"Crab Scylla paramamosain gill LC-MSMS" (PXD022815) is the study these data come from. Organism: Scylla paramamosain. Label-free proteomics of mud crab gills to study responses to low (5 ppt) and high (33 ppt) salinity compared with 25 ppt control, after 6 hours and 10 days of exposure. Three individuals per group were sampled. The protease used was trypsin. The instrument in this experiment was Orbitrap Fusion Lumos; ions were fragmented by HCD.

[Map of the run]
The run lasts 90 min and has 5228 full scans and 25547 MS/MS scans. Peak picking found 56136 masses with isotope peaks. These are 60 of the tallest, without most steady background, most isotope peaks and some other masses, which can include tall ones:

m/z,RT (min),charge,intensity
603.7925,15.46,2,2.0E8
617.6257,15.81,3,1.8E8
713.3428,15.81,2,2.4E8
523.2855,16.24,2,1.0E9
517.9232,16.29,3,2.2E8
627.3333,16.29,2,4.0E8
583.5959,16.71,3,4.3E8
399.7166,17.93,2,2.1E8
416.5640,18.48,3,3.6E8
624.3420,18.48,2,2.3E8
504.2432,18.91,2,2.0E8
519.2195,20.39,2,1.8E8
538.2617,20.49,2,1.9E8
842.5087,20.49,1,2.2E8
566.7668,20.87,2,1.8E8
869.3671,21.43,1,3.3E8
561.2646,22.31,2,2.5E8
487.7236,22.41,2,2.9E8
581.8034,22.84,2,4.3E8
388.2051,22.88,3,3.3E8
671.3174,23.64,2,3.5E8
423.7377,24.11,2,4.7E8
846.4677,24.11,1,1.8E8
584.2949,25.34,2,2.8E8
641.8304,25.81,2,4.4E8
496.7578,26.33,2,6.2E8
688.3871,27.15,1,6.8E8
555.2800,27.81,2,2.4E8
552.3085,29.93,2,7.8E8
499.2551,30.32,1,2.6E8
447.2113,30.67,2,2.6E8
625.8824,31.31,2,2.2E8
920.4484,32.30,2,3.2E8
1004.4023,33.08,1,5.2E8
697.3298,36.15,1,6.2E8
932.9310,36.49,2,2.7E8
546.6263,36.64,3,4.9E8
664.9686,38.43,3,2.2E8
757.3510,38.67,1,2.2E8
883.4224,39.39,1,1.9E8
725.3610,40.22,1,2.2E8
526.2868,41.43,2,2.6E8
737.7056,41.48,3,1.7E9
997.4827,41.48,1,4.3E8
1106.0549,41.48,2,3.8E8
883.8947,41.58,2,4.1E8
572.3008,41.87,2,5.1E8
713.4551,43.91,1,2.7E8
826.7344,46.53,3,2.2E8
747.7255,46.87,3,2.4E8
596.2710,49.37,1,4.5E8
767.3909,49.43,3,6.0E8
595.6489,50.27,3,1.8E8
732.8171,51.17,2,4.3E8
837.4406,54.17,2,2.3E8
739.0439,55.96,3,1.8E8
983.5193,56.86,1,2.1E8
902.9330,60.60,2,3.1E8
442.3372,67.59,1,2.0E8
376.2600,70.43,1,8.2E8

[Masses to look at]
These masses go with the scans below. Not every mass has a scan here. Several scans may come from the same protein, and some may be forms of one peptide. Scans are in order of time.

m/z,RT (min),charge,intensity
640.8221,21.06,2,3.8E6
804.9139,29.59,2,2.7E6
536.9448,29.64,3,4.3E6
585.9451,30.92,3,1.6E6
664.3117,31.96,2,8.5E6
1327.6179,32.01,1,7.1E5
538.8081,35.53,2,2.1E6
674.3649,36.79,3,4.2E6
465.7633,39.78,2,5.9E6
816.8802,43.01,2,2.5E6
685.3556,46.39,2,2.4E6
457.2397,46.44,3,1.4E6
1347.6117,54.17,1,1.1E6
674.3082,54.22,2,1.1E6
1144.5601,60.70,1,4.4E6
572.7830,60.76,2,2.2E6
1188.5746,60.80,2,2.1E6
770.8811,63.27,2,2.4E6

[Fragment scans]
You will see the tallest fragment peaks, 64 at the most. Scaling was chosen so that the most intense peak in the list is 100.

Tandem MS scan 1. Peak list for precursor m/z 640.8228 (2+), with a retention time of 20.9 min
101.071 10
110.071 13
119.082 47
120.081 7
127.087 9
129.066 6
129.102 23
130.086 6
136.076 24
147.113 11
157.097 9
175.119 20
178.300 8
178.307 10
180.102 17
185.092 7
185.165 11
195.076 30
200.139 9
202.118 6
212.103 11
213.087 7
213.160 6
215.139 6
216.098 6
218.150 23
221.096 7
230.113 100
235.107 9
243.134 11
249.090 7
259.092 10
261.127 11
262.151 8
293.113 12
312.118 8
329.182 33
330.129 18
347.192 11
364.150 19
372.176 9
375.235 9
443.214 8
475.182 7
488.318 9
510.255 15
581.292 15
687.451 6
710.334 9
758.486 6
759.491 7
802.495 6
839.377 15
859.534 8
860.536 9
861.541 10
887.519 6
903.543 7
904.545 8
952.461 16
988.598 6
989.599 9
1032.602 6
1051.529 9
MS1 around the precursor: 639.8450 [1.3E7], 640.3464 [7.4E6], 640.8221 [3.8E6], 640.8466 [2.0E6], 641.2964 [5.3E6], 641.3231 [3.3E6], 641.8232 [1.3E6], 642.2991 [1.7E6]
Sequence: TQVIEEAYEAK 99%
Identified fragments:
147.11	y1
218.15	y2
347.19	y3
510.26	y4
581.29	y5
710.33	y6
839.38	y7
952.46	y8
1051.53	y9
230.11	b2
329.18	b3
129.10	y1-H2O
130.09	y1-NH3
200.14	y2-H2O
212.10	b2-H2O
213.09	b2-NH3
202.12	a2
312.12	internal-EEA-H2O
330.13	internal-EEA
364.15	internal-EAY
372.18	internal-IEE
443.21	internal-IEEA
101.07	imm Q
136.08	imm Y

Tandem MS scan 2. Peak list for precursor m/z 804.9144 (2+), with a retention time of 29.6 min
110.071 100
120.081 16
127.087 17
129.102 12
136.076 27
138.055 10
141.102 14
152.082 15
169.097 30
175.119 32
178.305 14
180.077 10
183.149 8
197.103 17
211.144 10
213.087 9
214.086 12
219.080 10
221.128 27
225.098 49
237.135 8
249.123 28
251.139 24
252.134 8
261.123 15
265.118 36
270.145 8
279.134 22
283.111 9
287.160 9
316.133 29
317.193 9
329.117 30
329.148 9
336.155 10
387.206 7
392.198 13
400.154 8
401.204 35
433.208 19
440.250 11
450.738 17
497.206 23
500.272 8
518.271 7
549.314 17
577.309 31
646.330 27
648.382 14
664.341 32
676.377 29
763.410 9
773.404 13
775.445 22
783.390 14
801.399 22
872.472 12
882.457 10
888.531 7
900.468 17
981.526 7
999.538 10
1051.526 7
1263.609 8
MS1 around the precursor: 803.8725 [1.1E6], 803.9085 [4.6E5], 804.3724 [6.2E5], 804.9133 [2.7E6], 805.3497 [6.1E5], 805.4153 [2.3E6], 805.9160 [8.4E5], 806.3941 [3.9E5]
Sequence: HSPLTQHVVLPAM[Oxidation]Y 99%
Identified fragments:
329.12	y2
400.15	y3
497.21	y4
225.10	b2
664.34	b6
801.40	b7
401.20	b7++
900.47	b8
450.74	b8++
999.54	b9
500.27	b9++
265.12	y2-CH4SO
336.16	y3-CH4SO
433.21	y4-CH4SO
518.27	b5-H2O
646.33	b6-H2O
783.39	b7-H2O
392.20	b7-H2O++
882.46	b8-H2O
981.53	b9-H2O
197.10	a2
773.40	a7
872.47	a8
141.10	internal-PA-CO
169.10	internal-PA
183.15	internal-PL-CO
211.14	internal-PL
219.08	internal-AM[Oxidation]
237.14	internal-HV
316.13	internal-PAM[Oxidation]
440.25	internal-PLTQ
577.31	internal-PLTQH
676.38	internal-PLTQHV
110.07	imm H
136.08	imm Y

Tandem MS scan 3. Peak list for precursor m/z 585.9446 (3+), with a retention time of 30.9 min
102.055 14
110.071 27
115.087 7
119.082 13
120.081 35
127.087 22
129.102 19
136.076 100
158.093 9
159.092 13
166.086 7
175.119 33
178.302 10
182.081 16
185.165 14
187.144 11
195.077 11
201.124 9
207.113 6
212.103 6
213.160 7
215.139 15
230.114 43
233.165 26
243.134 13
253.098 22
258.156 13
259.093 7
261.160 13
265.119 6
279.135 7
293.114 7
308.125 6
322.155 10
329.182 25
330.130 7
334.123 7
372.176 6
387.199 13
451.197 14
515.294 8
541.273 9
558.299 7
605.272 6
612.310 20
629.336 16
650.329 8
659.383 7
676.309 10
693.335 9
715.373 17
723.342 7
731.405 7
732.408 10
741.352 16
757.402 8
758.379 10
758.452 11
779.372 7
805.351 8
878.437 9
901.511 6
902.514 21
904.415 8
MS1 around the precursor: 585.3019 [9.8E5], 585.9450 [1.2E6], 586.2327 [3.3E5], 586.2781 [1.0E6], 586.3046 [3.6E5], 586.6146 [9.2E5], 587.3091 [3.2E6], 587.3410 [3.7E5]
Sequence: TQVIEEAYEAK[Carbamyl]EM[Oxidation]R 40%; alternatively something else 60%
Identified fragments:
175.12	y1
322.16	y2
451.20	y3
693.34	y5
230.11	b2
329.18	b3
158.09	y1-NH3
258.16	y2-CH4SO
387.20	y3-CH4SO
558.30	y4-CH4SO
605.27	y4-NH3
629.34	y5-CH4SO
676.31	y5-NH3
758.38	y6-CH4SO
805.35	y6-NH3
212.10	b2-H2O
330.13	internal-EEA
372.18	internal-IEE
102.06	imm E
136.08	imm Y

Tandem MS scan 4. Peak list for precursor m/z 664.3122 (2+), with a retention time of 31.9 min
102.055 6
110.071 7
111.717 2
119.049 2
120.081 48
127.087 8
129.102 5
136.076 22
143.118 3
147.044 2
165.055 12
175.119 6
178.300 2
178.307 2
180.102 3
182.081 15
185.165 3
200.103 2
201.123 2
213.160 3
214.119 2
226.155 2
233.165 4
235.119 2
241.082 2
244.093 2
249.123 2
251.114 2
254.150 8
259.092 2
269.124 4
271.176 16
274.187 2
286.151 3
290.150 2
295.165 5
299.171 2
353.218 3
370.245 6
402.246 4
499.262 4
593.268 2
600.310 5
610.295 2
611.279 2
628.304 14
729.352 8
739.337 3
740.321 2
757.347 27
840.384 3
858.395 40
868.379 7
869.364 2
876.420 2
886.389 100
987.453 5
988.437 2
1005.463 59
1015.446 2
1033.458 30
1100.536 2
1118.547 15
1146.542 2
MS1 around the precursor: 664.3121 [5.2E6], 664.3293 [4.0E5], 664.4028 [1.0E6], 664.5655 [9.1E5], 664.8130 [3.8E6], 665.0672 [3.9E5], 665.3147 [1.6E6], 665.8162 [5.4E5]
Sequence: ERVNEEEFIY 99%
Identified fragments:
182.08	y1
295.17	y2
286.15	b2
499.26	b4
628.30	b5
757.35	b6
886.39	b7
1033.46	b8
1146.54	b9
269.12	b2-NH3
610.30	b5-H2O
611.28	b5-NH3
739.34	b6-H2O
740.32	b6-NH3
868.38	b7-H2O
869.36	b7-NH3
1015.45	b8-H2O
102.06	a1
600.31	a5
729.35	a6
858.40	a7
1005.46	a8
1118.55	a9
214.12	internal-VN
241.08	internal-EE-H2O
244.09	internal-NE
259.09	internal-EE
120.08	imm F
136.08	imm Y

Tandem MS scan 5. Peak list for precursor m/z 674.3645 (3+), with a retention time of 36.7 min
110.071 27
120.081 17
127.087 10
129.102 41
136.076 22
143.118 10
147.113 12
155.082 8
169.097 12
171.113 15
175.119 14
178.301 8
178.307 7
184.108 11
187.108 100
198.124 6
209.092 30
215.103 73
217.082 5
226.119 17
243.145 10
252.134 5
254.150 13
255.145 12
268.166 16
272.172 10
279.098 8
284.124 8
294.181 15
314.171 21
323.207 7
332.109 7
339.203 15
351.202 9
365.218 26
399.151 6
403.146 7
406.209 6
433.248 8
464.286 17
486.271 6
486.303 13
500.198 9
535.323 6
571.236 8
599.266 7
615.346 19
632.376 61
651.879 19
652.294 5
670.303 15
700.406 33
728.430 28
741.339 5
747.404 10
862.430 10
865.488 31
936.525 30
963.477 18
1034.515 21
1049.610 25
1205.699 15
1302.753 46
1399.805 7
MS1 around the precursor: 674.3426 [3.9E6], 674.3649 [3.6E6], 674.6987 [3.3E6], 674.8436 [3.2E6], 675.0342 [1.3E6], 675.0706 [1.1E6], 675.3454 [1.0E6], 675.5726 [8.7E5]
Sequence: NKYDTPPGVLAHLETLPR 99%
Identified fragments:
175.12	y1
272.17	y2
486.30	y4
615.35	y5
728.43	y6
865.49	y7
433.25	y7++
936.53	y8
1049.61	y9
1205.70	y11
1302.75	y12
651.88	y12++
1399.81	y13
700.41	y13++
243.15	b2
406.21	b3
255.15	y2-NH3
226.12	b2-NH3
252.13	internal-PPG
254.15	internal-PGV
351.20	internal-PPGV
110.07	imm H
136.08	imm Y
Apparently also in the isolation window: DVVATDDPAVAFK/2 at m/z 674.34, with y1 147.11, b2 215.10, y2 294.18, b3 314.17, y3 365.22, y4 464.29, y5 535.32, y6 632.38, y7 747.40, y8 862.43, y9 963.48, y10 1034.52

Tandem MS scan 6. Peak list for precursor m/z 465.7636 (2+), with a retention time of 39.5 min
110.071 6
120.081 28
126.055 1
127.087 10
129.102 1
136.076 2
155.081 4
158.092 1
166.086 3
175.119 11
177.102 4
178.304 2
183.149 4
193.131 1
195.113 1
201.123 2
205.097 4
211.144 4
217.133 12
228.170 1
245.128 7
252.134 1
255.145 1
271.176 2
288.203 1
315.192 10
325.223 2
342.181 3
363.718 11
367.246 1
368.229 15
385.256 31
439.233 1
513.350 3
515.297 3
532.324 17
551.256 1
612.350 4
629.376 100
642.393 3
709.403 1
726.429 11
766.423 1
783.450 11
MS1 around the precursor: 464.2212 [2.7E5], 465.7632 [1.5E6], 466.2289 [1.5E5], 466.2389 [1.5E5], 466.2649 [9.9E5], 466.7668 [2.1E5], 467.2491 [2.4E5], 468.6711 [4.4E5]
Sequence: FGPPFPIR 99%
Identified fragments:
175.12	y1
288.20	y2
385.26	y3
532.32	y4
629.38	y5
315.19	y5++
726.43	y6
363.72	y6++
783.45	y7
205.10	b2
158.09	y1-NH3
271.18	y2-NH3
367.25	y3-H2O
368.23	y3-NH3
515.30	y4-NH3
612.35	y5-NH3
709.40	y6-NH3
766.42	y7-NH3
177.10	a2
127.09	internal-GP-CO
155.08	internal-GP
183.15	internal-PI-CO
195.11	internal-PP
211.14	internal-PI
217.13	internal-PF-CO
245.13	internal-PF
252.13	internal-GPP
342.18	internal-PPF
439.23	internal-PPFP
120.08	imm F

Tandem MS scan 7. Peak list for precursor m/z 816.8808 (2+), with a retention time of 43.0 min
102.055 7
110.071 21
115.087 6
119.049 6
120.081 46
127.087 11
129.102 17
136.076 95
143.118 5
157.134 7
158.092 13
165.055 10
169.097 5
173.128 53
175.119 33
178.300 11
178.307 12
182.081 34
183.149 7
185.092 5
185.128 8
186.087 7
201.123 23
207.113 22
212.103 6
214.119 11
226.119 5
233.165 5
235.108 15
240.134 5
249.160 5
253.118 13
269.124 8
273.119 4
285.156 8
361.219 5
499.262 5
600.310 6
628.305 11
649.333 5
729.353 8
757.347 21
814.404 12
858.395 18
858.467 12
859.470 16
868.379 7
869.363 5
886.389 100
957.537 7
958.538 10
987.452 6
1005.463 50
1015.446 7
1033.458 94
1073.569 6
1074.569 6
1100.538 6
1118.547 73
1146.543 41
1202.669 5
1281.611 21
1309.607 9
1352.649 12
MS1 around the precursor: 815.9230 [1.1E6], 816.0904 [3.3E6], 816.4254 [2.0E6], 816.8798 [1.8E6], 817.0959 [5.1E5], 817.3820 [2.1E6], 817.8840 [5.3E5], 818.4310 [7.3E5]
Compared with scan 4, this peptide measures about 305.14 Da heavier. Shared peaks include scan 4's b4, b5, b6, b7, b8, b9 and y1.
Sequence: ERVNEEEFIYAAY 99%
Identified fragments:
182.08	y1
253.12	y2
1005.46	y8
499.26	b4
628.31	b5
757.35	b6
886.39	b7
1033.46	b8
1146.54	b9
1309.61	b10
235.11	y2-H2O
858.40	y7-H2O
987.45	y8-H2O
269.12	b2-NH3
868.38	b7-H2O
869.36	b7-NH3
1015.45	b8-H2O
102.06	a1
600.31	a5
729.35	a6
1118.55	a9
1281.61	a10
214.12	internal-VN
120.08	imm F
136.08	imm Y

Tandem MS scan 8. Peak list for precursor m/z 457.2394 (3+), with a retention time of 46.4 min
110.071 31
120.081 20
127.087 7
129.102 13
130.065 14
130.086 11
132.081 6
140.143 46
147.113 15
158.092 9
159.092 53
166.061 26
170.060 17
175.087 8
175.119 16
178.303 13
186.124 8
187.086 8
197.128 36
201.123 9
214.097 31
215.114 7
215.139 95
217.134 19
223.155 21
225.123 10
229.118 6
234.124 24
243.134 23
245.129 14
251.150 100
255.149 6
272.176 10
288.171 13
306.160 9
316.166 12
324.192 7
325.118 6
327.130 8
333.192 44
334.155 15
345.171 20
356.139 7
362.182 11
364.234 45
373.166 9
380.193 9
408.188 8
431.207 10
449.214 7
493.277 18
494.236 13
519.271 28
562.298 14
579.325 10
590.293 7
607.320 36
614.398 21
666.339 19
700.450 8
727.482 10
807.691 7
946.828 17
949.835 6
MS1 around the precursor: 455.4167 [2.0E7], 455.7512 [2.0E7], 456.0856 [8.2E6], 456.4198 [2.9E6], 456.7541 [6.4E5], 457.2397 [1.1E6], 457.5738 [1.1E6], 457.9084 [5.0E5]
Sequence: IHLENPFWWK 99%
Identified fragments:
147.11	y1
333.19	y2
519.27	y3
666.34	y4
251.15	b2
364.23	b3
493.28	b4
607.32	b5
129.10	y1-H2O
130.09	y1-NH3
316.17	y2-NH3
590.29	b5-NH3
223.16	a2
579.33	a5
362.18	internal-HLE-H2O
380.19	internal-HLE
431.21	internal-PFW
494.24	internal-HLEN
110.07	imm H
120.08	imm F
159.09	imm W

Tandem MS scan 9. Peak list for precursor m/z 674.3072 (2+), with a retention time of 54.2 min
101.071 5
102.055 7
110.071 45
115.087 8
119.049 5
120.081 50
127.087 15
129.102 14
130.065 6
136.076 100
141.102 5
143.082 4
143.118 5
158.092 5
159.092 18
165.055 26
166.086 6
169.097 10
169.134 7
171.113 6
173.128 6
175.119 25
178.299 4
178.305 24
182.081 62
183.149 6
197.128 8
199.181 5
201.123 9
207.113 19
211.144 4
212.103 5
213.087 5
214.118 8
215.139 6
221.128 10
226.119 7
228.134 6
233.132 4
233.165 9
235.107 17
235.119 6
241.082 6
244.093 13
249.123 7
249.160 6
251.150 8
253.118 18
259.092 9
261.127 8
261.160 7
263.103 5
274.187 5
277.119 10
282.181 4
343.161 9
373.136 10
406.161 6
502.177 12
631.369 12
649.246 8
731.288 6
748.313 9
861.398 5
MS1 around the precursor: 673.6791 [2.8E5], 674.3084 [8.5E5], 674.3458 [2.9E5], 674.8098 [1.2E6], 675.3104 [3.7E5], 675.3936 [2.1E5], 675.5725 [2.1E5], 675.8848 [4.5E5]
Relative to scan 7, this peptide measures about 285.15 Da lighter. Shared peaks include that scan's y1 and y2. Shifted by that mass: scan 7's b4 to 214.12 (b2 here), b5 to 343.16 (b3 here), b8 to 748.31 (b6 here), b9 to 861.40 (b7 here).
Sequence: VNEEEFIYAAY 99%
Identified fragments:
182.08	y1
253.12	y2
214.12	b2
343.16	b3
748.31	b6
861.40	b7
235.11	y2-H2O
731.29	b6-NH3
373.14	internal-NEE
406.16	internal-EEF
502.18	internal-NEEE
102.06	imm E
120.08	imm F
136.08	imm Y

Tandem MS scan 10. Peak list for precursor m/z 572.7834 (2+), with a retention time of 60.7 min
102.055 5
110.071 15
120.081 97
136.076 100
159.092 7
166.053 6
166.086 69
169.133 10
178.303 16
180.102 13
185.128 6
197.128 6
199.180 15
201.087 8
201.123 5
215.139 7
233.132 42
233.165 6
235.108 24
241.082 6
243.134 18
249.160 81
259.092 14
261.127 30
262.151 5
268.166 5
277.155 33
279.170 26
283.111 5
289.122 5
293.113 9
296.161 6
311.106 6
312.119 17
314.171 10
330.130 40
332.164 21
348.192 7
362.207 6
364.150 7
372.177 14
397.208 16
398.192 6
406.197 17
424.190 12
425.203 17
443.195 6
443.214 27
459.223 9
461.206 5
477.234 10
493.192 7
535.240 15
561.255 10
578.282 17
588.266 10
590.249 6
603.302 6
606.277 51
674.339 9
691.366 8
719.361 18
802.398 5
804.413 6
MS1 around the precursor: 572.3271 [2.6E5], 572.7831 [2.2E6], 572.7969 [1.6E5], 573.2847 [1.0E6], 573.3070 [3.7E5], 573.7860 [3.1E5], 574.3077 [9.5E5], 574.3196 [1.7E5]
Sequence: YLEEAIM[Oxidation]LF 99%
Identified fragments:
166.09	y1
279.17	y2
277.16	b2
406.20	b3
535.24	b4
606.28	b5
719.36	b6
362.21	y3-CH4SO
804.41	y7-CH4SO
588.27	b5-H2O
802.40	b7-CH4SO
249.16	a2
578.28	a5
691.37	a6
185.13	internal-AI
201.09	internal-EA
215.14	internal-LE-CO
233.13	internal-IM[Oxidation]-CO
241.08	internal-EE-H2O
243.13	internal-LE
259.09	internal-EE
261.13	internal-IM[Oxidation]
296.16	internal-EAI-H2O
312.12	internal-EEA-H2O
314.17	internal-EAI
330.13	internal-EEA
332.16	internal-AIM[Oxidation]
372.18	internal-LEE
443.21	internal-LEEA
461.21	internal-EAIM[Oxidation]
102.06	imm E
120.08	imm F
136.08	imm Y

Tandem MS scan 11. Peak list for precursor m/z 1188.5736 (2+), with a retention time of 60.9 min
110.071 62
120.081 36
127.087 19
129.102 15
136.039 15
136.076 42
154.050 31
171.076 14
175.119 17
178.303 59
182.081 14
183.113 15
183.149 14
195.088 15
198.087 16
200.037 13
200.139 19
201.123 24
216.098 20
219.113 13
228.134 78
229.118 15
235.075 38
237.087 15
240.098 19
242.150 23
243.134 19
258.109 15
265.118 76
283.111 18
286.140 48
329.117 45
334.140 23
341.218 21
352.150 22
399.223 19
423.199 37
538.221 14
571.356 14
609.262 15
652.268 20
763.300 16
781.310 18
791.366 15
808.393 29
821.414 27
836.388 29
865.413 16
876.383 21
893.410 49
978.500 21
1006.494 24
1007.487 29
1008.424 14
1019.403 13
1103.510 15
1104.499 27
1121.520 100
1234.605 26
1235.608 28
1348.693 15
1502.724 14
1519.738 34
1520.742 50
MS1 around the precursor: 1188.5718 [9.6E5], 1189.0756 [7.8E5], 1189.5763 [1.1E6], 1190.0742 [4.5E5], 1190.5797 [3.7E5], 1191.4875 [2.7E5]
Sequence: INIENDHGIDILGDIIQSSM[Oxidation]Y 99%
Identified fragments:
182.08	y1
329.12	y2
228.13	b2
341.22	b3
836.39	b7
893.41	b8
1006.49	b9
1121.52	b10
1234.61	b11
1519.74	b14
265.12	y2-CH4SO
352.15	y3-CH4SO
876.38	b8-NH3
1103.51	b10-H2O
1104.50	b10-NH3
808.39	b15-NH3++
200.14	a2
865.41	a8
978.50	a9
286.14	internal-GID
399.22	internal-GIDI
423.20	internal-DHGI
110.07	imm H
136.08	imm Y
1235.61	b11 iso1
1520.74	b14 iso1

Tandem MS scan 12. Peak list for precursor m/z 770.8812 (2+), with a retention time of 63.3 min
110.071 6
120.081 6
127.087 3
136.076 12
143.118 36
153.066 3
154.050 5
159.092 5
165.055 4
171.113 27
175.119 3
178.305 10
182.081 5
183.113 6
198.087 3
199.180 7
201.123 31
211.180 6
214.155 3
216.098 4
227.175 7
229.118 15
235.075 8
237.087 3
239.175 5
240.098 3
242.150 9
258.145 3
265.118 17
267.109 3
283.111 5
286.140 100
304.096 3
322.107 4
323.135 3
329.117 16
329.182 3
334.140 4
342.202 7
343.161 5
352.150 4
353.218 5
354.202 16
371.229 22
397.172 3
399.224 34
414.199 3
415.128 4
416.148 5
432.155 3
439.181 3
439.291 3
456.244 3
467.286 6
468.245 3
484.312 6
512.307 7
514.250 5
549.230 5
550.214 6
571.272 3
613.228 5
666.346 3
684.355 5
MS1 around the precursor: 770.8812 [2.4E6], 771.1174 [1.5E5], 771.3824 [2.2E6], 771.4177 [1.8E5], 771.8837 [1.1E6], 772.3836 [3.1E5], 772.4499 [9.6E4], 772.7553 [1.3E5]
Relative to scan 11, this peptide measures about 835.38 Da lighter. The peaks in common include scan 11's y1 and y2. Shifted by that mass: that scan's b9 to 171.11 (b2 here), b10 to 286.14 (b3 here), b11 to 399.22 (b4 here), b14 to 684.36 (b7 here).
Sequence: GIDILGDIIQSSM[Oxidation]Y 99%
Identified fragments:
182.08	y1
329.12	y2
416.15	y3
171.11	b2
286.14	b3
399.22	b4
512.31	b5
684.36	b7
265.12	y2-CH4SO
352.15	y3-CH4SO
439.18	y4-CH4SO
613.23	y5-H2O
666.35	b7-H2O
143.12	a2
258.15	a3
371.23	a4
484.31	a5
198.09	internal-QS-H2O
199.18	internal-IL-CO
201.12	internal-ID-CO
214.16	internal-IQ-CO
216.10	internal-QS
227.18	internal-IL
229.12	internal-ID
235.08	internal-SM[Oxidation]
242.15	internal-IQ
304.10	internal-SSM[Oxidation]-H2O
322.11	internal-SSM[Oxidation]
329.18	internal-IQS
342.20	internal-IDI
136.08	imm Y

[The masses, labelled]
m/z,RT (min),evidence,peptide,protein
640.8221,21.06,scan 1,TQVIEEAYEAK,Cryptocyanin (A0AAW0UDB6)
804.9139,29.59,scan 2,HSPLTQHVVLPAM[Oxidation]Y,Cryptocyanin (A0AAW0UDB6)
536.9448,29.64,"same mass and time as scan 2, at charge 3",HSPLTQHVVLPAM[Oxidation]Y,Cryptocyanin (A0AAW0UDB6)
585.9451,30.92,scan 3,TQVIEEAYEAK[Carbamyl]EM[Oxidation]R (only a guess),"Cryptocyanin (A0AAW0UDB6), if the peptide is right"
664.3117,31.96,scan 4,ERVNEEEFIY,Cryptocyanin (A0AAW0UDB6)
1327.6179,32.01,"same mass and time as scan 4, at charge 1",ERVNEEEFIY,Cryptocyanin (A0AAW0UDB6)
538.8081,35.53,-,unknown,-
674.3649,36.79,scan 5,NKYDTPPGVLAHLETLPR,Cryptocyanin (A0AAW0UDB6)
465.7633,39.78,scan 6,FGPPFPIR,Cryptocyanin (A0AAW0UDB6)
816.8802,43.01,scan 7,ERVNEEEFIYAAY,Cryptocyanin (A0AAW0UDB6)
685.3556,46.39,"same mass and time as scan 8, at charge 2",IHLENPFWWK,Cryptocyanin (A0AAW0UDB6)
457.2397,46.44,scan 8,IHLENPFWWK,Cryptocyanin (A0AAW0UDB6)
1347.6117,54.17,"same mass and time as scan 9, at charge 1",VNEEEFIYAAY,Cryptocyanin (A0AAW0UDB6)
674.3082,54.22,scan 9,VNEEEFIYAAY,Cryptocyanin (A0AAW0UDB6)
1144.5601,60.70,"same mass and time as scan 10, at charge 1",YLEEAIM[Oxidation]LF,a variant or close relative of Cryptocyanin (A0AAW0UDB6)
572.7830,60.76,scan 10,YLEEAIM[Oxidation]LF,a variant or close relative of Cryptocyanin (A0AAW0UDB6)
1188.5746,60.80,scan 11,INIENDHGIDILGDIIQSSM[Oxidation]Y,Cryptocyanin (A0AAW0UDB6)
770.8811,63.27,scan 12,GIDILGDIIQSSM[Oxidation]Y,Cryptocyanin (A0AAW0UDB6)

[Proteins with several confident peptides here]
- Scans 1, 2, 4, 5, 6, 7, 8, 9, 10, 11 and 12: 11 peptides of Cryptocyanin (O3P69_003805, A0AAW0UDB6) or of its close relatives. Scan 3 may belong here too.